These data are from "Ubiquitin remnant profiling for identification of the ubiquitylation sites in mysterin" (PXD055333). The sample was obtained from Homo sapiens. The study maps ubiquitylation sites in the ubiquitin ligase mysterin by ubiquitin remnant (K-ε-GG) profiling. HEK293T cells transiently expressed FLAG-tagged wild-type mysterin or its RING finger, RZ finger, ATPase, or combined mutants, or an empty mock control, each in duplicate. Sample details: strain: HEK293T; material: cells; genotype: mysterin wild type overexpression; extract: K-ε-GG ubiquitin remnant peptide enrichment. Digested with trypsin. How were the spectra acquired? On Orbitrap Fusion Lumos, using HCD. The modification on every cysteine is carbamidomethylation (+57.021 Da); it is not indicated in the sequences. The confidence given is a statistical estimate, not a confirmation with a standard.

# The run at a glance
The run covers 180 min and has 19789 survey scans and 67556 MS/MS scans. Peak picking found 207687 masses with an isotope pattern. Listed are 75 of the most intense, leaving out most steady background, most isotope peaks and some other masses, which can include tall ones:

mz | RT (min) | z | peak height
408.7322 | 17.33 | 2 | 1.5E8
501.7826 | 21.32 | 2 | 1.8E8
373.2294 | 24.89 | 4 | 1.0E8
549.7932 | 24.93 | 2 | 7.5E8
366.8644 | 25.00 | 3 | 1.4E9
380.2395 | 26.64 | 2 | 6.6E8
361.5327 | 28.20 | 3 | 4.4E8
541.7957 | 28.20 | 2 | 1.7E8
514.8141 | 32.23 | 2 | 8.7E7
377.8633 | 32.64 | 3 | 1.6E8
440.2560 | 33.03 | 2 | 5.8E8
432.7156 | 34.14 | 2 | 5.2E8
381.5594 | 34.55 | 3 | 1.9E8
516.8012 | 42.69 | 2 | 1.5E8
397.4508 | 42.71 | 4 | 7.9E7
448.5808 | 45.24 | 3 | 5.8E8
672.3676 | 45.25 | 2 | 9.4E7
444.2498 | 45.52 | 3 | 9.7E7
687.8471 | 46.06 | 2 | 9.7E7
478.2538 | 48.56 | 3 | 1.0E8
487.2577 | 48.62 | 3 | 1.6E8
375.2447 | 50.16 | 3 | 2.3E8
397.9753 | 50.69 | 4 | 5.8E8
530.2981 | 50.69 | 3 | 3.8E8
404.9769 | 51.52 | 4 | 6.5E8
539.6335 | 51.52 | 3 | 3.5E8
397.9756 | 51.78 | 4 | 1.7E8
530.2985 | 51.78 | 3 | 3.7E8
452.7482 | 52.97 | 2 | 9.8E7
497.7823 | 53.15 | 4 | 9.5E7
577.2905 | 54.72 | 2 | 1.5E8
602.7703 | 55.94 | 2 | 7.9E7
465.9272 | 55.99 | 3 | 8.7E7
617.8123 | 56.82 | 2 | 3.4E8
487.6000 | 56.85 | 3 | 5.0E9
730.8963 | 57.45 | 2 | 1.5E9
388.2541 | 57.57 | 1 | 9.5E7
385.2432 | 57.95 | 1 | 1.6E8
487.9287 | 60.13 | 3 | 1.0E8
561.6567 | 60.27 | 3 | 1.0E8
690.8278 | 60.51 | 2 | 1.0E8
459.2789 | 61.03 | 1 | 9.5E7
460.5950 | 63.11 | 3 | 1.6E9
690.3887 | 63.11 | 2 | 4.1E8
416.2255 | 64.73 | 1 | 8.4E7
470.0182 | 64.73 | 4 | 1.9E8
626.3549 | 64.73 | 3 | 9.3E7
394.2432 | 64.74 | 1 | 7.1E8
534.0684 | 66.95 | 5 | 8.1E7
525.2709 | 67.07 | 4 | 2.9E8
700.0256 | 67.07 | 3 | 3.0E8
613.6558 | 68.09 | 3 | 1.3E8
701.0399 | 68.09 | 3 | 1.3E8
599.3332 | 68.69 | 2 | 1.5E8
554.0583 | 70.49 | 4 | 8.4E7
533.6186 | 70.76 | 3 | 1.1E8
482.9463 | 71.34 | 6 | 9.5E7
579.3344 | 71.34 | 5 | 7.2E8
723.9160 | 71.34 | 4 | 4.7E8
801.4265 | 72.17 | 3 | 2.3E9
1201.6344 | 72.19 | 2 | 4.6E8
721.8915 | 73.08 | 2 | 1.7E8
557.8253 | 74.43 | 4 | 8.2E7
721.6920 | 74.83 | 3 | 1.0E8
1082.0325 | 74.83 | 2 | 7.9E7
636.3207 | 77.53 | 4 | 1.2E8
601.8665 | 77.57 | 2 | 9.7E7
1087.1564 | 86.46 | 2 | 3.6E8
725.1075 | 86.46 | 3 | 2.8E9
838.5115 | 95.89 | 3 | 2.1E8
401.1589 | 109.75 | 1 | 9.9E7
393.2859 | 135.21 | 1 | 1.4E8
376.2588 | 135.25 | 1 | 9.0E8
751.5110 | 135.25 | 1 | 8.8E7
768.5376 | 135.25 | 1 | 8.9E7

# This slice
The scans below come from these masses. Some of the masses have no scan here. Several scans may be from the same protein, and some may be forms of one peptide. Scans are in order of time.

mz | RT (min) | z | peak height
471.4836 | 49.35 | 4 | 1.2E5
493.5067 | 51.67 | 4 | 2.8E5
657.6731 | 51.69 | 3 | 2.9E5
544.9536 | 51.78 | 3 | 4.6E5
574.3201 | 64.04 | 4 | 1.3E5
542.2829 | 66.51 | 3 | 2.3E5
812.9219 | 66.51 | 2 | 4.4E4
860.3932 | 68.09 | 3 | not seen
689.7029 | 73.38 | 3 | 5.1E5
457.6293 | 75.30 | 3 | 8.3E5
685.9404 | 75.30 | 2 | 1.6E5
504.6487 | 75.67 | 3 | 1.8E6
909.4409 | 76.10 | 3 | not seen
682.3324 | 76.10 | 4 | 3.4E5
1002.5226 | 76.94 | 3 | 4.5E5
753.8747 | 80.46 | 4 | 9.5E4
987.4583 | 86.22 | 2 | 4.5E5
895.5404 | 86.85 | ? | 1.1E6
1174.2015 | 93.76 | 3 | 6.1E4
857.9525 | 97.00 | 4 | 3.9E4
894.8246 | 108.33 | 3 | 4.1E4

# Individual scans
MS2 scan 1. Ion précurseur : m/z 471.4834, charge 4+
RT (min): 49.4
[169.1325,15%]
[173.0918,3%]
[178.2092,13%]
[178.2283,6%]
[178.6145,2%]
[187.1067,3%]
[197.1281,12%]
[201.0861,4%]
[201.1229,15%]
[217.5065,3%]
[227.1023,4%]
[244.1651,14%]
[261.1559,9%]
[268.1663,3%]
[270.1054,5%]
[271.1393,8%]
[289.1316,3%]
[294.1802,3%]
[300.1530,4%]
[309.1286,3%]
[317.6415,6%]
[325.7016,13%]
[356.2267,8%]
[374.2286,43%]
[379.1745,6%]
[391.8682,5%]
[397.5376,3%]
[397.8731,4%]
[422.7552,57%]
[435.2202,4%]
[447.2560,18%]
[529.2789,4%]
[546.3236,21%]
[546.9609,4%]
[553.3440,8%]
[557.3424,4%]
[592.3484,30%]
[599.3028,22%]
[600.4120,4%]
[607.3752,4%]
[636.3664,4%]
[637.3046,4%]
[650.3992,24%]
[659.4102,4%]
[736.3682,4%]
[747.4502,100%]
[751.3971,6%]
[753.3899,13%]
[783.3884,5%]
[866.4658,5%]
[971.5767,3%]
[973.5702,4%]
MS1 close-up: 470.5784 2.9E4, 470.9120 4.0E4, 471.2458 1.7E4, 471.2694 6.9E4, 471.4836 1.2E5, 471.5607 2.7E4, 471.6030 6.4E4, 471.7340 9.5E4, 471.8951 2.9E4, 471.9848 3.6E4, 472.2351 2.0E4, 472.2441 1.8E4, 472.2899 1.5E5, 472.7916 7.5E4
Candidate sequences:
#1 QLHFQEK(+114.04)QMPEEPK: 90%
Source protein: SEC23-interacting protein (SEC23IP, Q9Y6Y8)
Peak labels: 187.1067 -> y3²⁺ | 244.1651 -> y2 | 300.1530 -> y5²⁺ | 599.3028 -> y5 | 637.3046 -> b5-NH3 | 783.3884 -> b6

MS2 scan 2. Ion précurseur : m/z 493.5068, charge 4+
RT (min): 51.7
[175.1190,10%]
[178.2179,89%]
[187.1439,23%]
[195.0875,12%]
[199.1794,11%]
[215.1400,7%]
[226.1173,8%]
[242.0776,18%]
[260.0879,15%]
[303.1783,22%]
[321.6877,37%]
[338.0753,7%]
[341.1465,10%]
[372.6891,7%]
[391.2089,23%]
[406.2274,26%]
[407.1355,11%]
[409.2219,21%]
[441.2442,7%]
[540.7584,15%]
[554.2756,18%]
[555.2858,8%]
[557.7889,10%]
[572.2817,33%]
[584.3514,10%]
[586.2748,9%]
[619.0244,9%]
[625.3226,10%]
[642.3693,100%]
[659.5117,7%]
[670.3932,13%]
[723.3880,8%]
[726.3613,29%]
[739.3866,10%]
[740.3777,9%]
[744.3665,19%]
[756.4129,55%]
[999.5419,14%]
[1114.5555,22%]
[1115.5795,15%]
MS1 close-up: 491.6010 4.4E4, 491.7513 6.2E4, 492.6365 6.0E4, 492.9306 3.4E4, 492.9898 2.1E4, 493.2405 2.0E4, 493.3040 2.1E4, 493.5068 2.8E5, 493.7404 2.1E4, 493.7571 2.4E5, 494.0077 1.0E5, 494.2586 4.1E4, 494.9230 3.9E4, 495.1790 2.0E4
Candidate sequences:
#1 HGLTYATIDGSVNPK(+114.04)QR: 99%
Source protein: Transcription termination factor 2 (TTF2, Q9UNY4)
Peak labels: 175.1190 -> y1 | 187.1439 -> int(LT-CO) | 195.0875 -> b2 | 215.1400 -> int(LT) | 242.0776 -> int(DGS-H2O) | 260.0879 -> int(DGS) | 303.1783 -> y2 | 321.6877 -> y4²⁺ | 372.6891 -> b7²⁺ | 391.2089 -> b4-H2O | 409.2219 -> b4 | 554.2756 -> b5-H2O | 555.2858 -> y14³⁺ | 557.7889 -> y9²⁺ | 572.2817 -> b5 | 642.3693 -> y4 | 726.3613 -> b7-H2O | 739.3866 -> y5-NH3 | 744.3665 -> b7 | 756.4129 -> y5 | 999.5419 -> y8 | 1114.5555 -> y9

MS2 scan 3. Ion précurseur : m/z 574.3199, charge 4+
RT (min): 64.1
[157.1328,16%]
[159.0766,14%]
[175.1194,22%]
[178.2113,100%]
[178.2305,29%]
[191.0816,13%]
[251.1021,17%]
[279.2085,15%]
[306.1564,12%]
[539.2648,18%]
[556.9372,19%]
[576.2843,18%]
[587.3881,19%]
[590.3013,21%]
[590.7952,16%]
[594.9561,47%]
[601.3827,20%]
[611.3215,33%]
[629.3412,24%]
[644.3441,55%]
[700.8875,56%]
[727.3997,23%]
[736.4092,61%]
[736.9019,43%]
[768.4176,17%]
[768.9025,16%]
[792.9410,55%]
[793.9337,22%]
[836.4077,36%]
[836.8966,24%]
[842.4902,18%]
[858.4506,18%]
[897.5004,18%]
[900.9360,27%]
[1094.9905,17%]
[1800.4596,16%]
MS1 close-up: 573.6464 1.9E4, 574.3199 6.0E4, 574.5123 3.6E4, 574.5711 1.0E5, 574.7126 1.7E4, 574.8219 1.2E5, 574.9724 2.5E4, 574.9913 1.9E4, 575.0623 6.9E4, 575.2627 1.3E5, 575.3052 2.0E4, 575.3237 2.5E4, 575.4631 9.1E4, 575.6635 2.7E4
Candidate sequences:
#1 QASPNIVIALSGNK(+114.04)ADLANKR: 90%
Source protein: Ras-related protein Rab-5A (RAB5A, P20339)
Peak labels: 175.1194 -> y1 | 601.3827 -> y5 | 611.3215 -> b6 | 644.3441 -> y11²⁺ | 700.8875 -> y12²⁺ | 727.3997 -> y13-H2O²⁺ | 736.4092 -> y13²⁺ | 792.9410 -> y14²⁺ | 842.4902 -> y15²⁺

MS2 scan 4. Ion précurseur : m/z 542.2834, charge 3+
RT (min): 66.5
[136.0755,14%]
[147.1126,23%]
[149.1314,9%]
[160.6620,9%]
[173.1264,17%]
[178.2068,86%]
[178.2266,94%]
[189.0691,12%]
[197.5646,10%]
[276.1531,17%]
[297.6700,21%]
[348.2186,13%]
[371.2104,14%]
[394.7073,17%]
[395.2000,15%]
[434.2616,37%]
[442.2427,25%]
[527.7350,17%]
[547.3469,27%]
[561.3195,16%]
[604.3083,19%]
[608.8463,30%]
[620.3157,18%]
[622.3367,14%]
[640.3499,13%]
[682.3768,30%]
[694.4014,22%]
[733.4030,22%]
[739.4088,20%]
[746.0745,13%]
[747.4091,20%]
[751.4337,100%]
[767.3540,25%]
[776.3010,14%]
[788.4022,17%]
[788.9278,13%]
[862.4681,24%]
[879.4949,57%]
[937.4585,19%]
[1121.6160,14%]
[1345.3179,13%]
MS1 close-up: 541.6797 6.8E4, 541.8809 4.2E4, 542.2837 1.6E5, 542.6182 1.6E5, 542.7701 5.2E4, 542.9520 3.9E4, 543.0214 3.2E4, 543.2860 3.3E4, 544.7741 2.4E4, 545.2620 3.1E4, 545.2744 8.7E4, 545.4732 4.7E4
Candidate sequences:
#1 MGSDLK(+114.04)QGFISSLK: 99%
Source protein: SEC23-interacting protein (SEC23IP, Q9Y6Y8)
Peak labels: 147.1126 -> y1 | 189.0691 -> b2 | 434.2616 -> y4 | 547.3469 -> y5 | 561.3195 -> y9²⁺ | 747.4091 -> y13²⁺ | 751.4337 -> y7 | 862.4681 -> y8-NH3 | 879.4949 -> y8

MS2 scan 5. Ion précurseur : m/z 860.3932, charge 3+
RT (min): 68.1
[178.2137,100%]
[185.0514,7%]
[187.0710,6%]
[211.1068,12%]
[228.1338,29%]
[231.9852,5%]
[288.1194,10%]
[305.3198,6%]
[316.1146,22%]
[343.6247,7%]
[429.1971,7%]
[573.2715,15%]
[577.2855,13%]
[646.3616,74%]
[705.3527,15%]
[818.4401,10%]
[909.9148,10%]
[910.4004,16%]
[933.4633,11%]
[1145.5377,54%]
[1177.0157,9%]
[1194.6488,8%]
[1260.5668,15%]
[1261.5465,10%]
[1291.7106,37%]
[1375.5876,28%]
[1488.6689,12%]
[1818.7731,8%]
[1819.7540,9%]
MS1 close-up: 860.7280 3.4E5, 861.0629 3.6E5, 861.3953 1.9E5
Candidate sequences:
#1 VQTDAFVSNELDDPDDLQCK(+114.04)R: 99%
Source protein: Translation initiation factor eIF2B subunit delta (EIF2B4, Q9UI10)
Peak labels: 187.0710 -> int(DA) | 211.1068 -> b2-NH3 | 228.1338 -> b2 | 288.1194 -> int(TDA) | 573.2715 -> y8²⁺ | 577.2855 -> y3 | 705.3527 -> y4 | 818.4401 -> y5 | 909.9148 -> y14²⁺ | 933.4633 -> y6 | 1145.5377 -> y8 | 1260.5668 -> y9 | 1375.5876 -> y10 | 1488.6689 -> y11 | 1818.7731 -> y14

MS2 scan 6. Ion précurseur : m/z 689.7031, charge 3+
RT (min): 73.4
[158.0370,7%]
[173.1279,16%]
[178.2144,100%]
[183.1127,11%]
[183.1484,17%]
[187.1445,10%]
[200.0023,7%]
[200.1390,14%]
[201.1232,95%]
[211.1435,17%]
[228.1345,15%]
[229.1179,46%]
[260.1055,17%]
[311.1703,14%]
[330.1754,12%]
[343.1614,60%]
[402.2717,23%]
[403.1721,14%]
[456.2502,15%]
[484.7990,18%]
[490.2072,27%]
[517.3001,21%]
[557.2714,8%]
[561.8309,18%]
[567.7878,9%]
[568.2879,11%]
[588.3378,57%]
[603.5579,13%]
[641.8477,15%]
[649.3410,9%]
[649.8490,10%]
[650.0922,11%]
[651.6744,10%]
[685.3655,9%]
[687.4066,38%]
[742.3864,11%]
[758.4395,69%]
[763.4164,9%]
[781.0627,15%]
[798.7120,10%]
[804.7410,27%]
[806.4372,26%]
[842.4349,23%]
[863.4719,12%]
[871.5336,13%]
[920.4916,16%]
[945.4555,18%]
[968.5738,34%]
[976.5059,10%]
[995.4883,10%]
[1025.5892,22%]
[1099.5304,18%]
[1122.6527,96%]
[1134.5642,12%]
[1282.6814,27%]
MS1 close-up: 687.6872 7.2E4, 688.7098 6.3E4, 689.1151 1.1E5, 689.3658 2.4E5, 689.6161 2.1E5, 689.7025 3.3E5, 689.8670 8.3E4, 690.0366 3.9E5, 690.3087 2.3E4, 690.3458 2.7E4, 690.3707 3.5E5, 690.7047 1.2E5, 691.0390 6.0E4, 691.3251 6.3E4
Candidate sequences:
#1 DLNLSK(+114.04)CPGPLAVAN(+0.98)GVVK: 35%
Source protein: SEC23-interacting protein (SEC23IP, Q9Y6Y8), if the peptide is right
Peak labels: 173.1279 -> y3²⁺ | 183.1484 -> int(PL-CO) | 200.1390 -> int(LN-CO) | 201.1232 -> a2 | 211.1435 -> int(PL) | 228.1345 -> int(LN) | 229.1179 -> b2 | 330.1754 -> int(SK(+114.04)) | 343.1614 -> b3 | 402.2717 -> y4 | 456.2502 -> b4 | 484.7990 -> y10²⁺ | 490.2072 -> int(SK(+114.04)C) | 517.3001 -> y5 | 561.8309 -> y12²⁺ | 588.3378 -> y6 | 641.8477 -> y13²⁺ | 687.4066 -> y7 | 758.4395 -> y8 | 806.4372 -> y15²⁺ | 871.5336 -> y9 | 945.4555 -> b7 | 968.5738 -> y10 | 1025.5892 -> y11 | 1099.5304 -> b9 | 1122.6527 -> y12 | 1282.6814 -> y13

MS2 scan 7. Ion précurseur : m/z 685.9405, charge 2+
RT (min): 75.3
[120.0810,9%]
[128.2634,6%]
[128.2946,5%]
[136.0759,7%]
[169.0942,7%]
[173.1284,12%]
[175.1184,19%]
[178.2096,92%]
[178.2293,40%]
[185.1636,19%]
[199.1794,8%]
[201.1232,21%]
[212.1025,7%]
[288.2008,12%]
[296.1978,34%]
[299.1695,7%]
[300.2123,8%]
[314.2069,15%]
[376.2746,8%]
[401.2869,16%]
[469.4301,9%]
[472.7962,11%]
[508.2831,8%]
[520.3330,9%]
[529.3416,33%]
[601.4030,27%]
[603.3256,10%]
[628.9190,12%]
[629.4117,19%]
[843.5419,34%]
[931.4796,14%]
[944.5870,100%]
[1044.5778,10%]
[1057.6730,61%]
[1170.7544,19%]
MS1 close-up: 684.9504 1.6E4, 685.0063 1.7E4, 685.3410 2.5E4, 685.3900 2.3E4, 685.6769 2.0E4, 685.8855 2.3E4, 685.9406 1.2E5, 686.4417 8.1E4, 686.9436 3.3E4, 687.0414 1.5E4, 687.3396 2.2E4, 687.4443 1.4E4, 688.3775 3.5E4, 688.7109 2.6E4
Candidate sequences:
#1 LSILTK(+114.04)SLLLR: 99%
Source protein: Transcription termination factor 2 (TTF2, Q9UNY4)
Peak labels: 173.1284 -> a2 | 175.1184 -> y1 | 201.1232 -> b2 | 288.2008 -> y2 | 296.1978 -> b3-H2O | 314.2069 -> b3 | 401.2869 -> y3 | 472.7962 -> y7²⁺ | 520.3330 -> y8-H2O²⁺ | 529.3416 -> y8²⁺ | 601.4030 -> y5 | 843.5419 -> y6 | 944.5870 -> y7 | 1057.6730 -> y8 | 1170.7544 -> y9

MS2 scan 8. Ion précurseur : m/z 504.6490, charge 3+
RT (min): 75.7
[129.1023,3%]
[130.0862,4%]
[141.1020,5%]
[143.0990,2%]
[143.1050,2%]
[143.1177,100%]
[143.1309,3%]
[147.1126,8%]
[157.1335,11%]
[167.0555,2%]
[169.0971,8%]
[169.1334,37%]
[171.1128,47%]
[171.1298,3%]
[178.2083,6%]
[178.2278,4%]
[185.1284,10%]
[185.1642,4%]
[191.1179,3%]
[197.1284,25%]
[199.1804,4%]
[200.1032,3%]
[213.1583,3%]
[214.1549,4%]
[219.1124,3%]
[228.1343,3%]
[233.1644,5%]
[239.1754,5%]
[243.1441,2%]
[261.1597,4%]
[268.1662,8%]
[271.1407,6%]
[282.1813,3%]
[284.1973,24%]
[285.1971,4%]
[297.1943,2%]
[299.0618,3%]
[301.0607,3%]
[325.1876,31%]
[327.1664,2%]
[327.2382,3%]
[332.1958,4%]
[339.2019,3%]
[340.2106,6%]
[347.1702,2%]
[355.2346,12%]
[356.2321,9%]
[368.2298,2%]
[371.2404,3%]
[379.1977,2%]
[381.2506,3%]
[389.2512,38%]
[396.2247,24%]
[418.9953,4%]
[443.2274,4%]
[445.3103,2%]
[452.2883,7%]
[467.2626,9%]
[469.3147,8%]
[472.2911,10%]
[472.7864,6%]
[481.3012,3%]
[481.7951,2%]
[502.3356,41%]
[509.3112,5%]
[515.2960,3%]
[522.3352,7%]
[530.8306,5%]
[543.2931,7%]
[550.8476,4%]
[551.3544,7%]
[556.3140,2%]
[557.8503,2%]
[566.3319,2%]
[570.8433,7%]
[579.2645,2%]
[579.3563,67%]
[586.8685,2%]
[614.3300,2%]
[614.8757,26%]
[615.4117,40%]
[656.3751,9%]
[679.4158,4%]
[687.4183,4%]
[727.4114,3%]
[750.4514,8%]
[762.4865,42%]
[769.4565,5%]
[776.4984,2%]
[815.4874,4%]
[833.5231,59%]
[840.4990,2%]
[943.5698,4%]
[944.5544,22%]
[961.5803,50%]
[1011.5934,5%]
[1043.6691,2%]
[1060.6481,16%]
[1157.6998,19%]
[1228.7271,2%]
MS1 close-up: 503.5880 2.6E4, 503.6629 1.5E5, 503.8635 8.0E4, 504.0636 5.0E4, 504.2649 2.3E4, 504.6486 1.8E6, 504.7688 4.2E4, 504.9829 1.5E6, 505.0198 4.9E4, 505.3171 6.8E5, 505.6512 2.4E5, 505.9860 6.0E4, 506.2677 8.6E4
Candidate sequences: none found

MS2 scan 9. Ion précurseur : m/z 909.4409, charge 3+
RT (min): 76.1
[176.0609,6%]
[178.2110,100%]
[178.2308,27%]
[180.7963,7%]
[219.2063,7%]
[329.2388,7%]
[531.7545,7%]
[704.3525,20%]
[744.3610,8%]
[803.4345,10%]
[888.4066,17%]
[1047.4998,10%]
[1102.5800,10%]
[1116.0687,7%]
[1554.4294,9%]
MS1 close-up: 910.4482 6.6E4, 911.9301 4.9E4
Candidate sequences:
#1 VVESPDFSKDEDYLGK(+114.04)VGMLNGGR: 55%
#2 VVESPDFSK(+114.04)DEDYLGKVGMLNGGR: 5%
Source protein: SEC23-interacting protein (SEC23IP, Q9Y6Y8), if the peptide is right
Peak labels under the best match: 704.3525 -> y7 | 803.4345 -> y8 | 1102.5800 -> y10

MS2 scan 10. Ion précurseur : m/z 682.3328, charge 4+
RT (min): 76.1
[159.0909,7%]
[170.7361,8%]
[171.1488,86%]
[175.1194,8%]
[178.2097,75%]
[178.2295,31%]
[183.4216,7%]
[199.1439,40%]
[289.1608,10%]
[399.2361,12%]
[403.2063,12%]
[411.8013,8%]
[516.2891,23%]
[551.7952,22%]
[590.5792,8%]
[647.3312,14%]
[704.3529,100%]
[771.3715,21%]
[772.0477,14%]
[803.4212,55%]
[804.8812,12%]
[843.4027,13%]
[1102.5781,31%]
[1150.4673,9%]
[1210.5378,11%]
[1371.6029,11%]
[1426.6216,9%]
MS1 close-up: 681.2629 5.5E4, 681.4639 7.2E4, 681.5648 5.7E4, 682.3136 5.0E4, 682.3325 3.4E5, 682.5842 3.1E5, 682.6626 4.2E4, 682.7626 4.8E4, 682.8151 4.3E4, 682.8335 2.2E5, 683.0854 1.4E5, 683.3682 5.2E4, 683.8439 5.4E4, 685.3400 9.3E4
Candidate sequences:
#1 VVESPDFSKDEDYLGK(+114.04)VGMLNGGR: 90%
Source protein: SEC23-interacting protein (SEC23IP, Q9Y6Y8)
Peak labels: 171.1488 -> a2 | 175.1194 -> y1 | 199.1439 -> b2 | 289.1608 -> y3 | 399.2361 -> int(GK(+114.04)V) | 403.2063 -> y4 | 516.2891 -> y5 | 551.7952 -> y10²⁺ | 647.3312 -> y6 | 704.3529 -> y7 | 771.3715 -> y20³⁺ | 803.4212 -> y8 | 843.4027 -> y22³⁺ | 1102.5781 -> y10

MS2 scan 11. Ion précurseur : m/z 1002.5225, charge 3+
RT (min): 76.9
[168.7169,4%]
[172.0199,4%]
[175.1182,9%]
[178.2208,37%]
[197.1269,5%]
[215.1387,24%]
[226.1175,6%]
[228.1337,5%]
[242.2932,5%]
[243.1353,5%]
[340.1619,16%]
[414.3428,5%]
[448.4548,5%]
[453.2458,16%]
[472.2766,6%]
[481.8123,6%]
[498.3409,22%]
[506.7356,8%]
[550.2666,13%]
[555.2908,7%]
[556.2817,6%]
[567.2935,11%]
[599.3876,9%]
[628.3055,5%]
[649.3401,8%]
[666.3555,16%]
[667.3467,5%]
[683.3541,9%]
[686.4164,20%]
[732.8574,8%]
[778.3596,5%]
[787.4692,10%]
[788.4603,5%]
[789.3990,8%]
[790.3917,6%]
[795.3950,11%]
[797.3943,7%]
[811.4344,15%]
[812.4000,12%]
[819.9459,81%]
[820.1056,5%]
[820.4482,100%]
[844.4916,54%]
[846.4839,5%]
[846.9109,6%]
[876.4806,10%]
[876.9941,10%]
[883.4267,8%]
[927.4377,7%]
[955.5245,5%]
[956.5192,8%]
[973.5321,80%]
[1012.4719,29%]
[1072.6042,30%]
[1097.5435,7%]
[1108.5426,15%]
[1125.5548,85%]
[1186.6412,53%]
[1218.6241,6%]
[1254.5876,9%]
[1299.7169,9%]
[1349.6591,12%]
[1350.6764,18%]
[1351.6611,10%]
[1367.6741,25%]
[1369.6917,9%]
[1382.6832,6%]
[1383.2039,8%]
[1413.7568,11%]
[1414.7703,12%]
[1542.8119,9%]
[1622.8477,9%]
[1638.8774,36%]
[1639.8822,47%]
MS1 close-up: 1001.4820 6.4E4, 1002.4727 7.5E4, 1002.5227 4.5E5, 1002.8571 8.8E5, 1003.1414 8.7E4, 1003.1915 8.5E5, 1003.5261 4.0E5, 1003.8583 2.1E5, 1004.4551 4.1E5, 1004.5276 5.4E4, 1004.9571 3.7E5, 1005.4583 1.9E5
Candidate sequences:
#1 EIPTNK(+114.04)QEAEIPGANLNVEGTSTPLLR: 99%
Source protein: Transcription termination factor 2 (TTF2, Q9UNY4)
Peak labels: 175.1182 -> y1 | 215.1387 -> a2 | 226.1175 -> int(PGA) | 228.1337 -> int(NL) | 243.1353 -> b2 | 340.1619 -> int(PGAN) | 453.2458 -> int(PGANL) | 498.3409 -> y4 | 555.2908 -> int(PTNK(+114.04)) | 599.3876 -> y5 | 686.4164 -> y6 | 732.8574 -> b12²⁺ | 787.4692 -> y7 | 811.4344 -> y16-NH3²⁺ | 819.9459 -> y16²⁺ | 820.4482 -> y16²⁺ isotope | 844.4916 -> y8 | 876.4806 -> y17²⁺ | 955.5245 -> y9-H2O | 956.5192 -> y9-NH3 | 973.5321 -> y9 | 1072.6042 -> y10 | 1108.5426 -> b9-NH3 | 1125.5548 -> b9 | 1186.6412 -> y11 | 1254.5876 -> b10 | 1299.7169 -> y12 | 1349.6591 -> b11-H2O | 1350.6764 -> b11-NH3 | 1367.6741 -> b11 | 1413.7568 -> y13 | 1414.7703 -> y13 isotope | 1638.8774 -> y16 | 1639.8822 -> y16 isotope

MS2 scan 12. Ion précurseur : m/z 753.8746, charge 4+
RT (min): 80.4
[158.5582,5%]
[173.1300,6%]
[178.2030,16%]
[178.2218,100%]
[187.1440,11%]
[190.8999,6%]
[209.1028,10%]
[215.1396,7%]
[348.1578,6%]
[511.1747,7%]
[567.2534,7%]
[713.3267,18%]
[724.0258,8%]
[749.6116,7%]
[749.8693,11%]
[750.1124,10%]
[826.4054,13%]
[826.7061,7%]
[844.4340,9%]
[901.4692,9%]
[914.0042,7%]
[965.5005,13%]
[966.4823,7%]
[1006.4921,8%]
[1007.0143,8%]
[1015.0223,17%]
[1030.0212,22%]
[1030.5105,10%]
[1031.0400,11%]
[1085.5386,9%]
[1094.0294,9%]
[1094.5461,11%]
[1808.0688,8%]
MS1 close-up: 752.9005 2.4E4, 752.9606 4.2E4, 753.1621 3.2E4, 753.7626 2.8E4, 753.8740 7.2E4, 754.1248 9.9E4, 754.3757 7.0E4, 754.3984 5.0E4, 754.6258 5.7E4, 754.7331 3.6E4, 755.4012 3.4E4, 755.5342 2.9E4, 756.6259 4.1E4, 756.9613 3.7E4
Candidate sequences:
#1 AHTSSTQLQEELEK(+114.04)VANQIKEEEEK: 45%
#2 AHTSSTQLQEELEKVANQIK(+114.04)EEEEK: 35%
#3 AHTSSTQLQEELEKVANQIKEEEEK(+114.04): 10%
Source protein: SEC23-interacting protein (SEC23IP, Q9Y6Y8)
Peak labels under the best match: 209.1028 -> b2 | 348.1578 -> b7-H2O²⁺ | 567.2534 -> b6-H2O | 713.3267 -> b7 | 749.6116 -> precursor-NH3⁴⁺ | 749.8693 -> precursor-NH3⁴⁺ isotope | 826.4054 -> b8 | 844.4340 -> y13²⁺ | 965.5005 -> y15²⁺ | 1030.0212 -> y16²⁺ | 1085.5386 -> y17-NH3²⁺

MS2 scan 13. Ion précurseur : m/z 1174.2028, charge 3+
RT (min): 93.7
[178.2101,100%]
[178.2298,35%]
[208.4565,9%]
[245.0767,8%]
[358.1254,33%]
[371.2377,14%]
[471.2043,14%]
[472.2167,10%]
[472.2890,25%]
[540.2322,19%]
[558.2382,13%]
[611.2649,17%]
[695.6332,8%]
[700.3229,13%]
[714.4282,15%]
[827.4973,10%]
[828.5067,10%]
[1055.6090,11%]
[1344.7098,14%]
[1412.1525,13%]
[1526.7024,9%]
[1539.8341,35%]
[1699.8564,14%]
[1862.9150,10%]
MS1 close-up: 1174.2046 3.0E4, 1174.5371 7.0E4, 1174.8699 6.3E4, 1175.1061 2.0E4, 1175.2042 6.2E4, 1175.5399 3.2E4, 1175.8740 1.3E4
Candidate sequences:
#1 (+42.01)-AEDLSAATSYTEDDFYCPVCQEVLK(+114.04)TPVR: 90%
Source protein: E3 ubiquitin-protein ligase RNF138 (RNF138, Q8WVD3)
Peak labels: 245.0767 -> int(ED) | 358.1254 -> b3 | 371.2377 -> y3 | 471.2043 -> b4 | 472.2890 -> y4 | 540.2322 -> b5-H2O | 558.2382 -> b5 | 611.2649 -> b6-H2O | 700.3229 -> b7 | 714.4282 -> y5 | 827.4973 -> y6 | 828.5067 -> y6 isotope | 1055.6090 -> y8 | 1539.8341 -> y12 | 1699.8564 -> y13 | 1862.9150 -> y14

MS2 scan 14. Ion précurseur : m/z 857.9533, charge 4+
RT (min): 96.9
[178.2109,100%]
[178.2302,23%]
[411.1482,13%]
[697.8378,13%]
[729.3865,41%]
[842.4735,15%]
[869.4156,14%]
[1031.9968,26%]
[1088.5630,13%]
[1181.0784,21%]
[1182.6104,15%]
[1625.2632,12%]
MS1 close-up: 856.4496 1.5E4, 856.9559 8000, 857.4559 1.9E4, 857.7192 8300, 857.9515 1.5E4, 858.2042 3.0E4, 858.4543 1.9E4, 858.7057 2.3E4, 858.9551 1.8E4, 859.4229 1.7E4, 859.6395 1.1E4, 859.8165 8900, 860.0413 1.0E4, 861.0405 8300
Candidate sequences:
#1 ATDIPVSHCLLHEDFVVELQGLLLPQDK(+114.04)K: 50%
#2 ATDIPVSHCLLHEDFVVELQGLLLPQDKK(+114.04): 10%
Source protein: Transcription termination factor 2 (TTF2, Q9UNY4), if the peptide is right
Peak labels under the best match: 729.3865 -> y5 | 842.4735 -> y6 | 1031.9968 -> b18²⁺ | 1181.0784 -> b21²⁺

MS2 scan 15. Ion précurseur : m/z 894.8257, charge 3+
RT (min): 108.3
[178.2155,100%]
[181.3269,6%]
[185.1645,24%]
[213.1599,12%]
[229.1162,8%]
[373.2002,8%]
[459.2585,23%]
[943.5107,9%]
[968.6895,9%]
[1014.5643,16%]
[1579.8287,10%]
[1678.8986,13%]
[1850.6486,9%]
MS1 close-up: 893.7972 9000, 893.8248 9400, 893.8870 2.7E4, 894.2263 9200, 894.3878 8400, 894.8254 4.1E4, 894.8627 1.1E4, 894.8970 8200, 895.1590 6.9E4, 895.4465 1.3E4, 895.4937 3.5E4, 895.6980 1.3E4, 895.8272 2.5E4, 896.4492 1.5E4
Candidate sequences:
#1 VLSTYDIVITTYSLVAK(+114.04)EIPTNK: 60%
Source protein: Transcription termination factor 2 (TTF2, Q9UNY4), if the peptide is right
Peak labels: 185.1645 -> a2 | 213.1599 -> b2 | 459.2585 -> y4 | 943.5107 -> y7 | 1014.5643 -> y8 | 1678.8986 -> y14

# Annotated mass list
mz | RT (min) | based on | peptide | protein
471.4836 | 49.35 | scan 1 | QLHFQEK(+114.04)QMPEEPK | SEC23IP
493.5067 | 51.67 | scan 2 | HGLTYATIDGSVNPK(+114.04)QR | TTF2
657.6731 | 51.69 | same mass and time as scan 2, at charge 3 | HGLTYATIDGSVNPK(+114.04)QR | TTF2
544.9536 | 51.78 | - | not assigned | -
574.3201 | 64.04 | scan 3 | QASPNIVIALSGNK(+114.04)ADLANKR | RAB5A
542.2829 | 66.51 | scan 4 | MGSDLK(+114.04)QGFISSLK | SEC23IP
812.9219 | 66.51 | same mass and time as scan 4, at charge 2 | MGSDLK(+114.04)QGFISSLK | SEC23IP
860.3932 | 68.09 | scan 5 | VQTDAFVSNELDDPDDLQCK(+114.04)R | EIF2B4
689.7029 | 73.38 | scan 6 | DLNLSK(+114.04)CPGPLAVAN(+0.98)GVVK (only a guess) | SEC23IP, if the peptide is right
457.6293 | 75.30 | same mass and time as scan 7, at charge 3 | LSILTK(+114.04)SLLLR | TTF2
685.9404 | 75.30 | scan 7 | LSILTK(+114.04)SLLLR | TTF2
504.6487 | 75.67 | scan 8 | not assigned | -
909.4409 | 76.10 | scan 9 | VVESPDFSKDEDYLGK(+114.04)VGMLNGGR (uncertain) | SEC23IP, if the peptide is right
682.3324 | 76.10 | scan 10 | VVESPDFSKDEDYLGK(+114.04)VGMLNGGR | SEC23IP
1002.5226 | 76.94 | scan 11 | EIPTNK(+114.04)QEAEIPGANLNVEGTSTPLLR | TTF2
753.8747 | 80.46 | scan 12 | AHTSSTQLQEELEK(+114.04)VANQIKEEEEK (site uncertain) | SEC23IP
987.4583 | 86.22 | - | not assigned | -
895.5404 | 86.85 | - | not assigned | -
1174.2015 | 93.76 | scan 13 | (+42.01)-AEDLSAATSYTEDDFYCPVCQEVLK(+114.04)TPVR | RNF138
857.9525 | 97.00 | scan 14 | ATDIPVSHCLLHEDFVVELQGLLLPQDK(+114.04)K (only a guess) | TTF2, if the peptide is right
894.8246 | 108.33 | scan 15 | VLSTYDIVITTYSLVAK(+114.04)EIPTNK (uncertain) | TTF2, if the peptide is right

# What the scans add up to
- Scans 1, 4, 10 and 12: 4 peptides of SEC23-interacting protein (SEC23IP, Q9Y6Y8). These scans cover residues 617-630, 866-879, 891-915 and 923-946 of its 1000 residues. Scans 6 and 9 may belong here too.
- Scans 2, 7 and 11: 3 peptides of Transcription termination factor 2 (TTF2, Q9UNY4). These scans cover residues 702-728, 809-819 and 1032-1048 of its 1162 residues. Scans 14 and 15 may belong here too.